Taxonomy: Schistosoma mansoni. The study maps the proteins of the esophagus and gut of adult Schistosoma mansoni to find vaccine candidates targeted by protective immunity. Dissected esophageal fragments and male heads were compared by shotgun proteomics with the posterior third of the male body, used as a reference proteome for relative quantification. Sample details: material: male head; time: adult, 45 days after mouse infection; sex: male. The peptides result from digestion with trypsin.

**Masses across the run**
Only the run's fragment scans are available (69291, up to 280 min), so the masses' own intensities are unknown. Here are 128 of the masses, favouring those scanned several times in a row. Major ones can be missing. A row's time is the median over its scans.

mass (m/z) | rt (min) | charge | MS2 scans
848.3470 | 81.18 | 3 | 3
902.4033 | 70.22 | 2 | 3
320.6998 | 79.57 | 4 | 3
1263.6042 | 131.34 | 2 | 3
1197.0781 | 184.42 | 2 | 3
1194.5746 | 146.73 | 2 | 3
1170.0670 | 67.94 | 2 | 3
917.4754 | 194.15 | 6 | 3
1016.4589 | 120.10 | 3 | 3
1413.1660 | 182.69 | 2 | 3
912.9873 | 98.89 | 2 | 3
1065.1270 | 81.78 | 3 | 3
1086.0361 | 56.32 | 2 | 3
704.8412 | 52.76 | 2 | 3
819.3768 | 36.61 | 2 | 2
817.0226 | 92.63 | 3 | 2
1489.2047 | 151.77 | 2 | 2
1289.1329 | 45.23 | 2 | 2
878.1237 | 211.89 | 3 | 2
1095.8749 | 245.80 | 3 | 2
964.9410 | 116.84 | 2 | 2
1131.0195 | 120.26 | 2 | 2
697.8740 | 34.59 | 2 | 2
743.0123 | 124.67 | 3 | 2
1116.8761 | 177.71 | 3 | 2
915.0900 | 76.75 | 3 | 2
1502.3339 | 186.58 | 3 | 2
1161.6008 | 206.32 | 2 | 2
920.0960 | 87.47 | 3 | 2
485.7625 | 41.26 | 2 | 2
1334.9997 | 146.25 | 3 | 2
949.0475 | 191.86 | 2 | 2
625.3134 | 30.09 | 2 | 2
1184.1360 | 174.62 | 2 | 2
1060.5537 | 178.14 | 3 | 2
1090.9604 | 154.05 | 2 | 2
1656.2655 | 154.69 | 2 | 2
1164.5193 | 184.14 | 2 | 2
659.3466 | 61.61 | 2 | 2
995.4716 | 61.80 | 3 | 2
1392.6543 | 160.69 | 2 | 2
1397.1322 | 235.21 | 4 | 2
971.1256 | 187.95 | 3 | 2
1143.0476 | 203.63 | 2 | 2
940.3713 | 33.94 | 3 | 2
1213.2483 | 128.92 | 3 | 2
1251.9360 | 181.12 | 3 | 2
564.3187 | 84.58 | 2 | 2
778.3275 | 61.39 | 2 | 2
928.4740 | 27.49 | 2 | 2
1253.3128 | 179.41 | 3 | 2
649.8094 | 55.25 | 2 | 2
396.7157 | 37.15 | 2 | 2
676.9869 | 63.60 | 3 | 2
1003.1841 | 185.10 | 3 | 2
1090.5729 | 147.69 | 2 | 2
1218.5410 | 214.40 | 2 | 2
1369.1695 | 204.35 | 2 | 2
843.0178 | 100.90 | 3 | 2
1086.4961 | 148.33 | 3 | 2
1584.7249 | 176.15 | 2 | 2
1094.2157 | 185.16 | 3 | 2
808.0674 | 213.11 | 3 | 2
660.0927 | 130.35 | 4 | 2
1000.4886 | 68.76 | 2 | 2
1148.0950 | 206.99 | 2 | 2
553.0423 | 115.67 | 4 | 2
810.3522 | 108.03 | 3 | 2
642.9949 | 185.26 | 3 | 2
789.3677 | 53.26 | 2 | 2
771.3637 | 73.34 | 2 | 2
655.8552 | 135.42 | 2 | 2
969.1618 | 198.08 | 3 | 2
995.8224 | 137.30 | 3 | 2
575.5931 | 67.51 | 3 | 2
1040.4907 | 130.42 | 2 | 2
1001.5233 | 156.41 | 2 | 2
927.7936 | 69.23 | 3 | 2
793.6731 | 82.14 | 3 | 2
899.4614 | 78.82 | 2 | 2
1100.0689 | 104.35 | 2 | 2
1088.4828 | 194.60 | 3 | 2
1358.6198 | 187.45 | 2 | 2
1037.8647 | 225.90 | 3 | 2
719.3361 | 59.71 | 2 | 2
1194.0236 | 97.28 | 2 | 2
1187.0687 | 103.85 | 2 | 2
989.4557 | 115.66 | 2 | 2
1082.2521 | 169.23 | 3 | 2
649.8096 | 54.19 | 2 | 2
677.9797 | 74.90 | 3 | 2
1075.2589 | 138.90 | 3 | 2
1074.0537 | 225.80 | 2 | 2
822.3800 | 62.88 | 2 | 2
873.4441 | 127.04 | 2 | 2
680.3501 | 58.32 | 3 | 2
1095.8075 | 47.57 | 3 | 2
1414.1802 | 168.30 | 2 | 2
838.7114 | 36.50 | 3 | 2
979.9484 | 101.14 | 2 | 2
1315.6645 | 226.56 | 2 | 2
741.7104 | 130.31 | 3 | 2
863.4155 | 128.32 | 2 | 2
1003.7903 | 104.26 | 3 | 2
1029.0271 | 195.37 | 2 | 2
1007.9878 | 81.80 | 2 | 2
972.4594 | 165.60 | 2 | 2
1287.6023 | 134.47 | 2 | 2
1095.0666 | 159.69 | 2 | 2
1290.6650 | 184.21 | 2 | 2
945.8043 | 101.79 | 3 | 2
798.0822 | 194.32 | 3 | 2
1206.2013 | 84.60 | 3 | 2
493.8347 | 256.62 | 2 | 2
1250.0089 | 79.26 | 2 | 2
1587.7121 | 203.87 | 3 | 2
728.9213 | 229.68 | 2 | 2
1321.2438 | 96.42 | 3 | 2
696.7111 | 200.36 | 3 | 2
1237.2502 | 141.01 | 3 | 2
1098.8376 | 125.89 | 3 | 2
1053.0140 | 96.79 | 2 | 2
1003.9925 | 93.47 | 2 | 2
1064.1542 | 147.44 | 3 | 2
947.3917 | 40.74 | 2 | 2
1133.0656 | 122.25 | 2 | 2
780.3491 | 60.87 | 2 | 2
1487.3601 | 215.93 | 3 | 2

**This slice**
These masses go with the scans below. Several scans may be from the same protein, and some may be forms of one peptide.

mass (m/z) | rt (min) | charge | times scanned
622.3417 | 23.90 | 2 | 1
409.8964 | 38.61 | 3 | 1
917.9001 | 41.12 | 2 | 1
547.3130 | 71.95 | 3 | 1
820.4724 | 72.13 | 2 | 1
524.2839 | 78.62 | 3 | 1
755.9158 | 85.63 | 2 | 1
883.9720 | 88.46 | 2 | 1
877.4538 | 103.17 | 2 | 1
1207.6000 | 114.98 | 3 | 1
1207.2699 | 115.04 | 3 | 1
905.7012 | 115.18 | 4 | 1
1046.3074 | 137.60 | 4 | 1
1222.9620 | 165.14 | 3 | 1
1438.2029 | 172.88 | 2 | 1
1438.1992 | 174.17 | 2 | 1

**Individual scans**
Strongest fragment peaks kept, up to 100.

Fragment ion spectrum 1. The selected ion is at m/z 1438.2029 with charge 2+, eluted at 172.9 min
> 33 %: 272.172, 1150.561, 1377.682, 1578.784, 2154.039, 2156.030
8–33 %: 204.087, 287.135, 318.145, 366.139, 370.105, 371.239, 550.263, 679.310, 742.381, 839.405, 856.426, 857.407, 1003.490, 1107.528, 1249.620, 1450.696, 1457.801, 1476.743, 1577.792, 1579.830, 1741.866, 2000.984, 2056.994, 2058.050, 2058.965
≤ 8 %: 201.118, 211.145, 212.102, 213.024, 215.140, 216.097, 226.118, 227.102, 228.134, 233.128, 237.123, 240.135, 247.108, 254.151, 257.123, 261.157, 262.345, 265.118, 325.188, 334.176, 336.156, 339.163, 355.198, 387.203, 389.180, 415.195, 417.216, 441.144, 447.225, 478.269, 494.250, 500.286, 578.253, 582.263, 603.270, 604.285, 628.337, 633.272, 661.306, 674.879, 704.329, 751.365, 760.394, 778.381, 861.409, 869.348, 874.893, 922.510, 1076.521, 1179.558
Assigned peaks: 272.172 (y_2 +PR); 371.239 (y_3 +V); 500.286 (y_4 +E); 628.337 (y_5 +Q); 742.381 (y_6 +N); 856.426 (y_7 +N); 1003.490 (y_8 +F); 1150.561 (y_9 +F); 1249.620 (y_10 +V); 1377.682 (y_11 +Q); 1476.743 (y_12 +V); 1577.792 (y_13 +T); 2000.984 (y_16 +PYY); 334.176 (b_3 +VAY); 839.405 (y_7-NH3); 417.216 (b_4-H2O); 603.270 (b_6-NH3); 704.329 (b_7-NH3); 857.407 (b_9-H2O); 287.135 (int TAN); 318.145 (int GPY); 336.156 (int AYT); 415.195 (int PGPY); 679.310 (int PGPYYT); 1578.784 (y_13 isotope)
Candidate: VAYTANTPGPYYTVQVFFNNQEVPR (0.99)
Protein: Filamin (A0A3Q0KB95)

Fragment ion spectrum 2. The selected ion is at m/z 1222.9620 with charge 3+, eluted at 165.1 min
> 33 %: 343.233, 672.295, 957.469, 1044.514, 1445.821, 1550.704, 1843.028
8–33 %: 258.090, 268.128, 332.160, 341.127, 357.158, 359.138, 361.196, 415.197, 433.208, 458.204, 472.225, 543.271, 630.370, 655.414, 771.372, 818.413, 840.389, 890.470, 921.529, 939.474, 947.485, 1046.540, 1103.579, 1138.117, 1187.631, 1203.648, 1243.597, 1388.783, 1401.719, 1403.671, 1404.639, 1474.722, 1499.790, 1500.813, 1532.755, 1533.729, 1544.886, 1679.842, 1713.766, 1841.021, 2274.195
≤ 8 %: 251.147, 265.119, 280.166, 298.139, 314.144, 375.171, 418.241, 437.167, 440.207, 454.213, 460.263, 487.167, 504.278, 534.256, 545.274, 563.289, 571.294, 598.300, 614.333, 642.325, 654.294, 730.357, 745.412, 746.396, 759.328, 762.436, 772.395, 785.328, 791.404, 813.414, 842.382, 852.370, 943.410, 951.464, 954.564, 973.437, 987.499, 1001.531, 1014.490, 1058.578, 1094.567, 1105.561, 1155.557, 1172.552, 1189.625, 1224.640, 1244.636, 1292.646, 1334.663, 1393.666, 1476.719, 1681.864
Assigned peaks: 343.233 (y_3 +PVK); 655.414 (y_7); 954.564 (y_10 +AVE); 1388.783 (y_14); 1445.821 (y_15 +G); 1544.886 (y_16 +V); 921.529 (y_19++ +PTV); 357.158 (b_3 +VPC[Carbamidomethyl]); 458.204 (b_4 +T); 571.294 (b_5 +L); 642.325 (b_6 +A); 771.372 (b_7 +E); 957.469 (b_9 +SV); 840.389 (b_8-H2O); 939.474 (b_9-H2O); 614.333 (a_6); 332.160 (int PSF); 341.127 (int PC[Carbamidomethyl]T-H2O); 359.138 (int PC[Carbamidomethyl]T); 375.171 (int C[Carbamidomethyl]TL); 433.208 (int TPSF); 437.167 (int DGYT); 472.225 (int PC[Carbamidomethyl]TL)
Candidate: VPC[Carbamidomethyl]TLAESVDGYTPSFTPTVVGPHTVAVEVGGVPVK (0.90)
Protein: Filamin (A0A3Q0KB95)

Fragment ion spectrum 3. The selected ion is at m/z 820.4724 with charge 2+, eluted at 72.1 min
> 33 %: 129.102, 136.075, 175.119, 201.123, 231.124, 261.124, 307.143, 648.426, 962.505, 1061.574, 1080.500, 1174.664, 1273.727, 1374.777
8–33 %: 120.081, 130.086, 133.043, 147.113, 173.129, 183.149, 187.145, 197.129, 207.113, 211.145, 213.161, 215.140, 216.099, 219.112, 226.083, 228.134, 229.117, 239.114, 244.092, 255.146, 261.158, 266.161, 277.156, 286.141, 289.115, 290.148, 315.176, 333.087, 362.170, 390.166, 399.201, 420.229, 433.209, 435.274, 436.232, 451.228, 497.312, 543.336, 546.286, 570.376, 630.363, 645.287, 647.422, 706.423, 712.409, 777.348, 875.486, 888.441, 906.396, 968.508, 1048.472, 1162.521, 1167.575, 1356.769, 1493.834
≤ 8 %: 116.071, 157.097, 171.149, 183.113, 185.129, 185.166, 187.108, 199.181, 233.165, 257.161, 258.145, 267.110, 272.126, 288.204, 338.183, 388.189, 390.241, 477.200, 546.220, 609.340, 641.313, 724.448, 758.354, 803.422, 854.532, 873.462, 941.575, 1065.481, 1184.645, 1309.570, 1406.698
Assigned peaks: 175.119 (y_1 +R); 712.409 (y_7); 962.505 (y_9 +SY); 1061.574 (y_10 +V); 1174.664 (y_11 +L); 1273.727 (y_12 +V); 1374.777 (y_13 +T); 266.161 (b_2 +KH); 255.146 (y_2-NH3); 1356.769 (y_13-H2O); 1493.834 (y_14-H2O); 338.183 (int HTV); 136.075 (Imm-Y)
Candidate: KHTVLVSYGGVNIPR (0.90)
Protein: Filamin (A0A3Q0KB95)

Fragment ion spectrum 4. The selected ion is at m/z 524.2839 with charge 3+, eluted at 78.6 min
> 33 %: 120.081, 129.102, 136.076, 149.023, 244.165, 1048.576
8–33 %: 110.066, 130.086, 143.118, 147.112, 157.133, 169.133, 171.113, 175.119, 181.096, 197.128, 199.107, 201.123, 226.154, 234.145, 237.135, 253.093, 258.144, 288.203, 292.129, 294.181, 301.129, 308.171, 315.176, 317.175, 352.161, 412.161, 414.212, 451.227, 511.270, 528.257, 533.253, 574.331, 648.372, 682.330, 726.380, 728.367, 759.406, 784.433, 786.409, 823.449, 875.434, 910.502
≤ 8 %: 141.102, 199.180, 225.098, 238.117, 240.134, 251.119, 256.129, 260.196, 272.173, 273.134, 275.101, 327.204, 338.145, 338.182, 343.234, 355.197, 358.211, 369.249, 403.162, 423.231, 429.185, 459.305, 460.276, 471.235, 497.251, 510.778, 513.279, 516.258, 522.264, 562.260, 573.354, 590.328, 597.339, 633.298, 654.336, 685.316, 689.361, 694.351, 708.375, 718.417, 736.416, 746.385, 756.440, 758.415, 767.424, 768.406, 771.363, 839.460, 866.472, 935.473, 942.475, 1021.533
Assigned peaks: 147.112 (y_1 +K); 294.181 (y_2 +F); 197.128 (y_3++ +V); 648.372 (y_6 +PTG); 237.135 (b_2 +VH); 308.171 (b_3 +A); 471.235 (b_4 +Y); 528.257 (b_5 +G); 682.330 (b_7 +PG); 129.102 (y_1-H2O); 130.086 (y_1-NH3); 758.415 (y_7-H2O); 759.406 (y_7-NH3); 110.066 (b_2-H2O++); 654.336 (a_7); 238.117 (int PTG-H2O); 240.134 (int TGV-H2O); 256.129 (int PTG); 258.144 (int TGV); 292.129 (int AYG); 355.197 (int PTGV); 429.185 (int HAYG); 120.081 (Imm-F); 136.076 (Imm-Y)
Candidate: VHAYGPGLQPTGVFK (0.99)
Protein: Filamin (A0A3Q0KB95)

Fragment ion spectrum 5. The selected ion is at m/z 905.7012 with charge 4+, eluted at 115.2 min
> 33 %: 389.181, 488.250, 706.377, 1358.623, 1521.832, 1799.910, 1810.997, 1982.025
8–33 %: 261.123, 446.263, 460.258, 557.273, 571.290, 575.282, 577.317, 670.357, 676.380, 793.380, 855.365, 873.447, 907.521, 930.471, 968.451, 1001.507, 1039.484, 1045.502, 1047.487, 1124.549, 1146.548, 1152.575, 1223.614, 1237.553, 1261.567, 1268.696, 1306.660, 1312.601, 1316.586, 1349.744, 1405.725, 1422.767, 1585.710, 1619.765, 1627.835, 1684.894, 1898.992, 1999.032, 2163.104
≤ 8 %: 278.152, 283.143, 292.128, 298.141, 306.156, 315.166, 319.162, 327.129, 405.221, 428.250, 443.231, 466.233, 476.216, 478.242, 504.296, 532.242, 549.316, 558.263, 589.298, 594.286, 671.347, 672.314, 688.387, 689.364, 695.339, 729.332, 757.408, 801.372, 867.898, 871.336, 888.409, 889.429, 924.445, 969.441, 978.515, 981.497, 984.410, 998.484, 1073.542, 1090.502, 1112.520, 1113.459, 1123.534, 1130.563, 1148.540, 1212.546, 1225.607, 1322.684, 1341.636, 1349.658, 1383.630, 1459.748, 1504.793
Assigned peaks: 873.447 (y_7); 930.471 (y_8 +G); 1045.502 (y_9 +D); 1146.548 (y_10 +T); 1261.567 (y_11 +D); 1358.623 (y_12 +P); 968.451 (y_17++); 478.242 (b_5); 577.317 (b_6 +V); 676.380 (b_7 +V); 1268.696 (b_12); 1422.767 (b_14 +PG); 1521.832 (b_15 +V); 1684.894 (b_16 +Y); 1799.910 (b_17 +D); 1898.992 (b_18 +V); 2163.104 (b_20 +TY); 1090.502 (y_19-H2O++); 1405.725 (b_14-NH3); 1504.793 (b_15-NH3); 1982.025 (b_19-H2O); 1073.542 (b_20-NH3++); 549.316 (a_6); 283.143 (int QPG); 306.156 (int PAH); 504.296 (int PAHVV); 532.242 (int PGVYD)
Candidate: TAPAHVVPRPNQPGVYDVTYVPDTDGPC[Carbamidomethyl]QIEVK (0.99)
Protein: Filamin (A0A3Q0KB95)

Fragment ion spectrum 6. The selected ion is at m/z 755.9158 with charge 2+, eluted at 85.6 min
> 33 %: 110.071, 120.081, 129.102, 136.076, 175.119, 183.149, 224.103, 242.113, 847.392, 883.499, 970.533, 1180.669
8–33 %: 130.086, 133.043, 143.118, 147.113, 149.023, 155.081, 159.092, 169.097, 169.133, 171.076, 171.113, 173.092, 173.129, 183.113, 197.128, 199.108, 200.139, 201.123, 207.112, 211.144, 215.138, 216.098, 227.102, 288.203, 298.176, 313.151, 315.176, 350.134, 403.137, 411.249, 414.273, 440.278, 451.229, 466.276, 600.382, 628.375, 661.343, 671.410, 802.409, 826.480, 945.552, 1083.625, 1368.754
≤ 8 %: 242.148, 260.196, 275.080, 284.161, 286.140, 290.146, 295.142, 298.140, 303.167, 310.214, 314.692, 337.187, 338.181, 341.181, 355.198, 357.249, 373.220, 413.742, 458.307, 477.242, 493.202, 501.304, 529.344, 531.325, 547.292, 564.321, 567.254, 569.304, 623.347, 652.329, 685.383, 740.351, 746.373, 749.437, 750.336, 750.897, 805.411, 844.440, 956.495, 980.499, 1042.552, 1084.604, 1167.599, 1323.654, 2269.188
Assigned peaks: 175.119 (y_1 +R); 458.307 (y_4 +ALV); 529.344 (y_5 +A); 600.382 (y_6 +A); 826.480 (y_8 +PE); 413.742 (y_8++); 883.499 (y_9 +G); 970.533 (y_10 +S); 1083.625 (y_11 +I); 1180.669 (y_12 +P); 173.092 (b_2 +AT); 155.081 (b_2-H2O); 242.113 (b_3-H2O); 313.151 (b_4-H2O); 298.140 (int PEA); 298.176 (int PIS); 355.198 (int PISG)
Candidate: ATSAPISGPEAAALVR (0.98)
Protein: Filamin (A0A3Q0KB95)

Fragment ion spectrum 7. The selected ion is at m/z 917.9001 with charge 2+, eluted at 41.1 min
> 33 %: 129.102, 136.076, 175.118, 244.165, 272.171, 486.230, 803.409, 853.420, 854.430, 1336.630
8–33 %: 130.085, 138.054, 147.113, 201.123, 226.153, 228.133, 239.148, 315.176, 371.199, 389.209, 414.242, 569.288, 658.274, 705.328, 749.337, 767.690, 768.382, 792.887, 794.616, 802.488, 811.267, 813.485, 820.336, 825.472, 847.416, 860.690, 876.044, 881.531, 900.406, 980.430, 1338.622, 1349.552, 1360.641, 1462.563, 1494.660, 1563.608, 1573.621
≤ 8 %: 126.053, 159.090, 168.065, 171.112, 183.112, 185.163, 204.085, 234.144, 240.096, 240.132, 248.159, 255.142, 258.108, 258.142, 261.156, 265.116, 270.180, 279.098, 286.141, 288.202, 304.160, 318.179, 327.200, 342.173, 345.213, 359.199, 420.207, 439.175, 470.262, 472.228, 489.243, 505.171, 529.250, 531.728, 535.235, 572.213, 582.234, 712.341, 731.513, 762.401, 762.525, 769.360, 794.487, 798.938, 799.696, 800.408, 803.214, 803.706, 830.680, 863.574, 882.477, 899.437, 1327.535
Assigned peaks: 147.113 (y_1 +K); 244.165 (y_2 +P); 345.213 (y_3 +T); 1349.552 (y_12); 371.199 (b_3 +VRD); 486.230 (b_4 +N[Deamidated]); 658.274 (b_6 +GD); 1327.535 (b_12); 129.102 (y_1-H2O); 130.085 (y_1-NH3); 226.153 (y_2-H2O); 327.200 (y_3-H2O); 239.148 (b_2-NH3); 531.728 (b_10-H2O++); 1573.621 (b_14-H2O); 136.076 (Imm-Y)
Candidate: VRDN[Deamidated]GDGTYTC[Carbamidomethyl]SYTPK (0.90)
Protein: Filamin (A0A3Q0KB95)

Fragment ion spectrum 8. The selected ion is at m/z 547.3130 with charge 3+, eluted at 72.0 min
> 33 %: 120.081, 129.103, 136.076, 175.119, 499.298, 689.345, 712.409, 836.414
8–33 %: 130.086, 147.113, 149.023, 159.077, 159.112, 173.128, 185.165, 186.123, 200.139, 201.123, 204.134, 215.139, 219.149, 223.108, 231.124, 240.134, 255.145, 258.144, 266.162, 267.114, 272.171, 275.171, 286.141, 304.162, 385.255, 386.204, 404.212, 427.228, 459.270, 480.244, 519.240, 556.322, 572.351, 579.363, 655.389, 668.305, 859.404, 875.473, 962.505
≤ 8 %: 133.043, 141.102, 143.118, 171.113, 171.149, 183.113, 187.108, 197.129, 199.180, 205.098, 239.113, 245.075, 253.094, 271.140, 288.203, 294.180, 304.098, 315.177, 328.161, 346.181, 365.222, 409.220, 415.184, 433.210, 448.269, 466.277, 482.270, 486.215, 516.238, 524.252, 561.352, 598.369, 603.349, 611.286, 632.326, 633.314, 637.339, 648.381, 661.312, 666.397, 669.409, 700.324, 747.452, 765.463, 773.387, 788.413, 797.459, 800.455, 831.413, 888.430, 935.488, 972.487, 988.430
The same neutral mass as scan 3, at another charge and at about the same time. Shared peaks include scan 3's b_2, y_1, y_7 and y_9.
Assigned peaks: 175.119 (y_1 +R); 272.171 (y_2 +P); 385.255 (y_3 +I); 499.298 (y_4 +N); 598.369 (y_5 +V); 655.389 (y_6 +G); 712.409 (y_7 +G); 875.473 (y_8 +Y); 962.505 (y_9 +S); 266.162 (b_2 +KH); 466.277 (b_4 +TV); 579.363 (b_5 +L); 765.463 (b_7 +VS); 255.145 (y_2-NH3); 482.270 (y_4-NH3); 448.269 (b_4-H2O); 561.352 (b_5-H2O); 747.452 (b_7-H2O); 271.140 (int GVN); 328.161 (int GGVN); 136.076 (Imm-Y)
Candidate: KHTVLVSYGGVNIPR (0.99)
Protein: Filamin (A0A3Q0KB95)

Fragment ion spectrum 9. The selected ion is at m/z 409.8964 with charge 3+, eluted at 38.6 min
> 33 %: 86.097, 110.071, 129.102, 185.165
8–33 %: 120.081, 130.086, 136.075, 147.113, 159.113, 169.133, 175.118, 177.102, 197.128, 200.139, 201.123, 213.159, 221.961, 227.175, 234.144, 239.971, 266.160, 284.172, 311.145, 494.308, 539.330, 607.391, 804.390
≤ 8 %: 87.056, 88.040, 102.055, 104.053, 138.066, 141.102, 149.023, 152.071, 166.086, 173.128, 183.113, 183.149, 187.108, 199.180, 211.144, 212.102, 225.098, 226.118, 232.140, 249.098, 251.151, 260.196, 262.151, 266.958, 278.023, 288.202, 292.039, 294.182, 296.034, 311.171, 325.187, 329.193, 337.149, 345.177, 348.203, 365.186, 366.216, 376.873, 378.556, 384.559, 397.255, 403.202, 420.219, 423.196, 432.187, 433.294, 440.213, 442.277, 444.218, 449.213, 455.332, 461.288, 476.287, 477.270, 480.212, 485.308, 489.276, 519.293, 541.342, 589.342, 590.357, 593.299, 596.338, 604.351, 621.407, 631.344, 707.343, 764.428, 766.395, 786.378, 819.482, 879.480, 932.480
Assigned peaks: 147.113 (y_1 +K); 234.144 (y_2 +S); 365.186 (y_3 +M); 480.212 (y_4 +D); 593.299 (y_5 +I); 707.343 (y_6 +N); 804.390 (y_7 +P); 932.480 (y_8 +K); 376.873 (y_10+++ +PV); 197.128 (b_2 +VP); 129.102 (y_1-H2O); 130.086 (y_1-NH3); 786.378 (y_7-H2O); 169.133 (a_2); 325.187 (int PNI); 440.213 (int PNID); 86.097 (Imm-L/I); 87.056 (Imm-N); 88.040 (Imm-D); 104.053 (Imm-M)
Candidate: VPVKPNIDMSK (0.99)
Protein: Filamin (A0A3Q0KB95)

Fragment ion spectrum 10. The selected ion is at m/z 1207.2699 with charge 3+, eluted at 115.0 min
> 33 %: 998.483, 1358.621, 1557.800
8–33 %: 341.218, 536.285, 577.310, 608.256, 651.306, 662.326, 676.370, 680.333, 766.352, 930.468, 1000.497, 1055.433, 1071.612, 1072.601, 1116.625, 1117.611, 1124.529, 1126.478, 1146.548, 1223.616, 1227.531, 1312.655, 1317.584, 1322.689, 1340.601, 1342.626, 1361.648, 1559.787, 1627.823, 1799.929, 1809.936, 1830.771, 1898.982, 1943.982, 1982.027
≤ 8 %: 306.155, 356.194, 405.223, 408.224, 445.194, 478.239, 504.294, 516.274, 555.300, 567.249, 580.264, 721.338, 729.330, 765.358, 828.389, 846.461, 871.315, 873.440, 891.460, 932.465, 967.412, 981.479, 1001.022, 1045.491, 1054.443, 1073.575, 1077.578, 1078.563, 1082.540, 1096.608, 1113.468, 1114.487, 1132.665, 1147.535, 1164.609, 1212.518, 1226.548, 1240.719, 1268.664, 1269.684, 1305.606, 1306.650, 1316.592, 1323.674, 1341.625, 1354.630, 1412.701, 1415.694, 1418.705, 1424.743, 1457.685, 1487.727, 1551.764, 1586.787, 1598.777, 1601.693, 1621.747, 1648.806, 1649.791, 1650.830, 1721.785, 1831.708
The same neutral mass as scan 5, in a different charge state and at about the same time. Shared peaks include that scan's b_7, b_17, b_18, y_7, y_8, y_9, y_10 and y_12.
Assigned peaks: 873.440 (y_7); 930.468 (y_8 +G); 1045.491 (y_9 +D); 1146.548 (y_10 +T); 1358.621 (y_12 +PD); 1457.685 (y_13 +V); 1721.785 (y_15 +TY); 478.239 (b_5); 577.310 (b_6 +V); 676.370 (b_7 +V); 1268.664 (b_12); 1799.929 (b_17); 1898.982 (b_18 +V); 1340.601 (y_12-H2O); 1341.625 (y_12-NH3); 1415.694 (y_25-NH3++); 891.460 (b_17-H2O++); 1982.027 (b_19-H2O); 306.155 (int PAH); 405.223 (int PAHV); 504.294 (int PAHVV)
Candidate: TAPAHVVPRPNQPGVYDVTYVPDTDGPC[Carbamidomethyl]QIEVK (0.90)
Protein: Filamin (A0A3Q0KB95)

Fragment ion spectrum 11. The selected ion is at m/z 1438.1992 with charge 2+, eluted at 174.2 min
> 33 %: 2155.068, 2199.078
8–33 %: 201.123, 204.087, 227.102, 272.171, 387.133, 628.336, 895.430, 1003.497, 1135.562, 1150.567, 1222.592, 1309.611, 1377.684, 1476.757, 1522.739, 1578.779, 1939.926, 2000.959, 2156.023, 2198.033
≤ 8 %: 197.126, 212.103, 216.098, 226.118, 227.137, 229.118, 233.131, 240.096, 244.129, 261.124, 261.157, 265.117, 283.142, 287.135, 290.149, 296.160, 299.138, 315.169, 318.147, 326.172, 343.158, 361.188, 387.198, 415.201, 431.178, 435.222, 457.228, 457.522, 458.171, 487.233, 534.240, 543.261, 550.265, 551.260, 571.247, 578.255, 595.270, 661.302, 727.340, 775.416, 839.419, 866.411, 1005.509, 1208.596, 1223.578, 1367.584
Same precursor as scan 1. Recurring here: that scan's y_2, y_5, y_8, y_9, y_11, y_12 and y_16.
Assigned peaks: 272.171 (y_2 +PR); 628.336 (y_5 +QEV); 1003.497 (y_8 +FNN); 1150.567 (y_9 +F); 1377.684 (y_11 +QV); 1476.757 (y_12 +V); 2000.959 (y_16); 2155.068 (y_18 +PG); 435.222 (b_4); 1135.562 (b_11); 287.135 (int TAN); 318.147 (int GPY); 326.172 (int EVP)
Candidate: VAYTANTPGPYYTVQVFFNNQEVPR (0.90)
Protein: Filamin (A0A3Q0KB95)

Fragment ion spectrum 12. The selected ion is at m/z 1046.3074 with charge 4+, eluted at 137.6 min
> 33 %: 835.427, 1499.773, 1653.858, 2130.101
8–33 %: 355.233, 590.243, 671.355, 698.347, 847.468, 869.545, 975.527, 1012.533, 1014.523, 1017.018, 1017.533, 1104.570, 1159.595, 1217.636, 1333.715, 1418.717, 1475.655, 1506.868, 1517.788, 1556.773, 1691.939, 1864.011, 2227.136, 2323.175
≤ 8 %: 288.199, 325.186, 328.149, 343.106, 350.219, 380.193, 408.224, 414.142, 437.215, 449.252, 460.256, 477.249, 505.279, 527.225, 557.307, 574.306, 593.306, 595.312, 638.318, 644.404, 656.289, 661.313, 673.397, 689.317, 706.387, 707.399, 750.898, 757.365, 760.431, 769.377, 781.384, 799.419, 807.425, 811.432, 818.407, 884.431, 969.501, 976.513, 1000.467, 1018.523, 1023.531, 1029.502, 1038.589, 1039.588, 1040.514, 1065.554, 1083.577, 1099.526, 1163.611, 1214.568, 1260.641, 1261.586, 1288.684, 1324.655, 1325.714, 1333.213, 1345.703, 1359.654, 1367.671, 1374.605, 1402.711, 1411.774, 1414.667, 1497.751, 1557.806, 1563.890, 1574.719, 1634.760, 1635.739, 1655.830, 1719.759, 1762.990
Assigned peaks: 644.404 (y_6); 869.545 (y_8 +PK); 1506.868 (y_14); 1563.890 (y_15 +G); 1691.939 (y_17 +GA); 1762.990 (y_18 +A); 1864.011 (y_19 +T); 1038.589 (y_21++ +VI); 1333.213 (y_26++); 350.219 (b_3 +IHV); 593.306 (b_5 +EN); 706.387 (b_6 +L); 835.427 (b_7 +E); 1159.595 (b_10 +PNI); 1260.641 (b_11 +T); 1418.717 (b_13 +TG); 1517.788 (b_14 +V); 818.407 (b_7-NH3); 1029.502 (b_9-NH3); 1499.773 (b_14-H2O); 750.898 (b_14-NH3++); 799.419 (b_15-NH3++); 325.186 (int PNI); 328.149 (int PTE); 590.243 (int PTEFD); 689.317 (int PTEFDV)
Candidate: IHVENLEPNITTGVPTEFDVITAGAGPPNNSKPKPTVTVK (0.90)
Protein: Filamin (A0A3Q0KB95)

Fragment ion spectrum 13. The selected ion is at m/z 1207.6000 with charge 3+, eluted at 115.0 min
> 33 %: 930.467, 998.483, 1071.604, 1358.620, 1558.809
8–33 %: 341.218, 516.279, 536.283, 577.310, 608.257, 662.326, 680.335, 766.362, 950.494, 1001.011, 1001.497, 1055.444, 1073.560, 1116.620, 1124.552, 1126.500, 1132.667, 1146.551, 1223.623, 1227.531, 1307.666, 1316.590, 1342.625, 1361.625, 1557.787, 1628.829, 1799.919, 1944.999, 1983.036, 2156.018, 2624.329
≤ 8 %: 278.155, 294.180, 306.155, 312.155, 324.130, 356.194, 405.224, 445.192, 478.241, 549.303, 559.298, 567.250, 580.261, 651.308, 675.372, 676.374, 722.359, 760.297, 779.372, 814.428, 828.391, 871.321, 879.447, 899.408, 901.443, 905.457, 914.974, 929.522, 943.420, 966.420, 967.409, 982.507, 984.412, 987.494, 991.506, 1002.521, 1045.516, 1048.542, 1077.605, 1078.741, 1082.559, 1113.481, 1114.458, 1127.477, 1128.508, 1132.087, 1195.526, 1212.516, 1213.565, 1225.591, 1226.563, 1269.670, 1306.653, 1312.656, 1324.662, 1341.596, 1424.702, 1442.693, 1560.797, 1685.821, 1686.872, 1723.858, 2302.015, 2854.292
Against scan 10, the neutral mass is about 0.99 Da heavier. Recurring here: scan 10's b_5, b_6, b_7, y_8, y_10 and y_12. Shifted by that mass: that scan's b_12 to 1269.670.
Assigned peaks: 930.467 (y_8); 1045.516 (y_9 +D); 1146.551 (y_10 +T); 1358.620 (y_12 +PD); 1424.702 (y_25++); 478.241 (b_5); 577.310 (b_6 +V); 676.374 (b_7 +V); 929.522 (b_9 +PR); 1269.670 (b_12 +PN[Deamidated]Q); 950.494 (b_18++); 1001.011 (b_19++ +T); 1082.559 (b_20++ +Y); 1132.087 (b_21++ +V); 1341.596 (y_12-NH3); 559.298 (b_6-H2O); 1983.036 (b_19-H2O); 1073.560 (b_20-H2O++); 306.155 (int PAH); 312.155 (int VPD); 405.224 (int PAHV)
Candidate: TAPAHVVPRPN[Deamidated]QPGVYDVTYVPDTDGPC[Carbamidomethyl]QIEVK (0.75); TAPAHVVPRPNQ[Deamidated]PGVYDVTYVPDTDGPC[Carbamidomethyl]QIEVK (0.10)
Protein: Filamin (A0A3Q0KB95)

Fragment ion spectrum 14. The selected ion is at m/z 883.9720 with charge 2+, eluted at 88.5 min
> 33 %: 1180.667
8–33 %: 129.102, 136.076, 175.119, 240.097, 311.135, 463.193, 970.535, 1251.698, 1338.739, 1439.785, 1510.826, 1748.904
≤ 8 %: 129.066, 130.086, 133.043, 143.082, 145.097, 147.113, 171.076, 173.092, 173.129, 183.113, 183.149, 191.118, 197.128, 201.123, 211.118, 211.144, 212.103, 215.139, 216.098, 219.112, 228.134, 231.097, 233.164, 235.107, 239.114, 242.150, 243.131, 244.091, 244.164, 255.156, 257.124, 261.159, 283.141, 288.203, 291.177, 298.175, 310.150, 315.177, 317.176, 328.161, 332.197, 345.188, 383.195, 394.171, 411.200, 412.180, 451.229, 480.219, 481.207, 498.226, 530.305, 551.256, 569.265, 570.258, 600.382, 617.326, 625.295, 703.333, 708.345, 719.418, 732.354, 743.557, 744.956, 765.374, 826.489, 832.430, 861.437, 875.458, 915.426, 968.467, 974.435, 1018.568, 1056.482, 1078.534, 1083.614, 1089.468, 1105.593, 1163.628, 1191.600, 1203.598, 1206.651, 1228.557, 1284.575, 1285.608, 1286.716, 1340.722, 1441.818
Relative to scan 6, the neutral mass is about 256.11 Da heavier. Shared peaks include scan 6's y_1, y_6, y_10, y_11 and y_12.
Assigned peaks: 175.119 (y_1 +R); 600.382 (y_6); 970.535 (y_10); 1083.614 (y_11 +I); 1180.667 (y_12 +P); 1251.698 (y_13 +A); 1338.739 (y_14 +S); 1439.785 (y_15 +T); 1510.826 (y_16 +A); 257.124 (b_2 +QQ); 328.161 (b_3 +A); 239.114 (b_2-H2O); 240.097 (b_2-NH3); 310.150 (b_3-H2O); 311.135 (b_3-NH3); 411.200 (b_4-H2O); 412.180 (b_4-NH3); 498.226 (b_5-H2O); 569.265 (b_6-H2O); 875.458 (parent-NH3++); 143.082 (int AA); 145.097 (int AT-CO); 173.092 (int AT); 173.129 (int IS-CO); 183.113 (int IS-H2O); 183.149 (int PI-CO); 201.123 (int IS); 211.144 (int PI); 298.175 (int PIS)
Candidate: QQATSAPISGPEAAALVR (0.99)
Protein: Filamin (A0A3Q0KB95)

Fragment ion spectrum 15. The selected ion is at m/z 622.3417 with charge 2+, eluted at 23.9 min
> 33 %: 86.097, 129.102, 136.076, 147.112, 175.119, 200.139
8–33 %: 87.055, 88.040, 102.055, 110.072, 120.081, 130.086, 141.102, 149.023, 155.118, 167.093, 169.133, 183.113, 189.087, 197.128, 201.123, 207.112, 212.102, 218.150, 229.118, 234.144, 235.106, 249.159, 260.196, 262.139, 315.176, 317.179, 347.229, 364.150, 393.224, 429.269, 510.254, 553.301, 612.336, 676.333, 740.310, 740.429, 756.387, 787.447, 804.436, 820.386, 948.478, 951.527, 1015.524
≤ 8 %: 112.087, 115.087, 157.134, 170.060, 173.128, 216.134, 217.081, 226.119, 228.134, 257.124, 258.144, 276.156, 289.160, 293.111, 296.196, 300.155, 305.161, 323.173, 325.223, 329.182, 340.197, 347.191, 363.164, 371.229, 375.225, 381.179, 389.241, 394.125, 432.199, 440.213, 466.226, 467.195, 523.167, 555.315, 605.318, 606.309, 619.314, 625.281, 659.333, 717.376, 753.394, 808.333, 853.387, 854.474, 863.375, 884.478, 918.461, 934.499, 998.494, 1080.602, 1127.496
Relative to scan 9, this peptide measures about 16.00 Da heavier. The peaks in common include scan 9's b_2, y_1 and y_2. Shifted by that mass: that scan's y_3 to 381.179, y_7 to 820.386, y_8 to 948.478.
Assigned peaks: 147.112 (y_1 +K); 234.144 (y_2 +S); 381.179 (y_3 +M[Oxidation]); 820.386 (y_7); 948.478 (y_8 +K); 197.128 (b_2 +VP); 296.196 (b_3 +V); 129.102 (y_1-H2O); 130.086 (y_1-NH3); 216.134 (y_2-H2O); 317.179 (y_3-CH4SO); 363.164 (y_3-H2O); 364.150 (y_3-NH3); 659.333 (y_6-CH4SO); 756.387 (y_7-CH4SO); 884.478 (y_8-CH4SO); 466.226 (y_8-NH3++); 1080.602 (y_10-CH4SO); 169.133 (a_2); 325.223 (int PVK); 340.197 (int KPN); 440.213 (int PNID); 86.097 (Imm-L/I); 87.055 (Imm-N); 88.040 (Imm-D)
Candidate: VPVKPNIDM[Oxidation]SK (0.99)
Protein: Filamin (A0A3Q0KB95)

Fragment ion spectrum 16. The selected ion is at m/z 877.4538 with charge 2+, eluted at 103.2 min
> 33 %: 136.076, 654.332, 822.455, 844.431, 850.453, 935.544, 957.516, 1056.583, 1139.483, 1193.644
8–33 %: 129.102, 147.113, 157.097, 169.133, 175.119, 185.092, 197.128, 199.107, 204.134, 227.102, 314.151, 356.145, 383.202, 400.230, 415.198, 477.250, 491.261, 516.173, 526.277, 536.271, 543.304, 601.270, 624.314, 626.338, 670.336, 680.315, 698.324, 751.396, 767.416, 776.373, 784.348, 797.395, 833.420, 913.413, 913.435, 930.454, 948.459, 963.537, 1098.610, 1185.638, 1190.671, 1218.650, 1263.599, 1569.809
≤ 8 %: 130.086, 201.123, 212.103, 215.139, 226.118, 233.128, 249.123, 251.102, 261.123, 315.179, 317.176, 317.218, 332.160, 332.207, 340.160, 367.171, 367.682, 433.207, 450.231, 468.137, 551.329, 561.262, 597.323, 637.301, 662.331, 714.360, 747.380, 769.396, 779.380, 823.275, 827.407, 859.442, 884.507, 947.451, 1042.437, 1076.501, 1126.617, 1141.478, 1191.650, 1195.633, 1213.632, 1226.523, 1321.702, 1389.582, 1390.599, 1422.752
Assigned peaks: 175.119 (y_1 +R); 400.230 (y_3 +PQ); 747.380 (y_6 +AFE); 844.431 (y_7 +P); 957.516 (y_8 +L); 1056.583 (y_9 +V); 1193.644 (y_10 +H); 597.323 (y_10++); 1321.702 (y_11 +Q); 1422.752 (y_12 +T); 1569.809 (y_13 +F); 185.092 (b_2 +SP); 332.160 (b_3 +F); 433.207 (b_4 +T); 561.262 (b_5 +Q); 698.324 (b_6 +H); 797.395 (b_7 +V); 383.202 (y_3-NH3); 827.407 (y_7-NH3); 314.151 (b_3-H2O); 415.198 (b_4-H2O); 680.315 (b_6-H2O); 779.380 (b_7-H2O); 157.097 (a_2); 769.396 (a_7); 367.171 (int TQH)
Candidate: SPFTQHVLPAFEPQR (0.99)
Protein: Filamin (A0A3Q0KB95)

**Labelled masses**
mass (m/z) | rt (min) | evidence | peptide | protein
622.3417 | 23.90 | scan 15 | VPVKPNIDM[Oxidation]SK | Filamin (A0A3Q0KB95)
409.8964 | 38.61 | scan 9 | VPVKPNIDMSK | Filamin (A0A3Q0KB95)
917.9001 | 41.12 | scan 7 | VRDN[Deamidated]GDGTYTC[Carbamidomethyl]SYTPK | Filamin (A0A3Q0KB95)
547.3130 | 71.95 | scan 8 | KHTVLVSYGGVNIPR | Filamin (A0A3Q0KB95)
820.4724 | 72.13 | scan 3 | KHTVLVSYGGVNIPR | Filamin (A0A3Q0KB95)
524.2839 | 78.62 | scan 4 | VHAYGPGLQPTGVFK | Filamin (A0A3Q0KB95)
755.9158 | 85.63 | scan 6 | ATSAPISGPEAAALVR | Filamin (A0A3Q0KB95)
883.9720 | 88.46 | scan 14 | QQATSAPISGPEAAALVR | Filamin (A0A3Q0KB95)
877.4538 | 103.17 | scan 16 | SPFTQHVLPAFEPQR | Filamin (A0A3Q0KB95)
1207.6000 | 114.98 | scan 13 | TAPAHVVPRPN[Deamidated]QPGVYDVTYVPDTDGPC[Carbamidomethyl]QIEVK (site uncertain) | Filamin (A0A3Q0KB95)
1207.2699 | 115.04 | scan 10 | TAPAHVVPRPNQPGVYDVTYVPDTDGPC[Carbamidomethyl]QIEVK | Filamin (A0A3Q0KB95)
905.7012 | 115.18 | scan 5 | TAPAHVVPRPNQPGVYDVTYVPDTDGPC[Carbamidomethyl]QIEVK | Filamin (A0A3Q0KB95)
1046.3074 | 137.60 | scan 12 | IHVENLEPNITTGVPTEFDVITAGAGPPNNSKPKPTVTVK | Filamin (A0A3Q0KB95)
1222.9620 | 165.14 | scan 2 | VPC[Carbamidomethyl]TLAESVDGYTPSFTPTVVGPHTVAVEVGGVPVK | Filamin (A0A3Q0KB95)
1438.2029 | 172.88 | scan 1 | VAYTANTPGPYYTVQVFFNNQEVPR | Filamin (A0A3Q0KB95)
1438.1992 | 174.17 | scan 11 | VAYTANTPGPYYTVQVFFNNQEVPR | Filamin (A0A3Q0KB95)

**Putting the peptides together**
- Scans 1, 2, 3, 4, 5, 6, 7, 8, 9, 10, 11, 12, 13, 14, 15 and 16: 11 peptides of Filamin (A0A3Q0KB95). These scans cover residues 747-762, 766-780, 852-876, 881-931, 938-973, 999-1016, 1112-1126, 1348-1380 and 1389-1403 of its 2483 residues.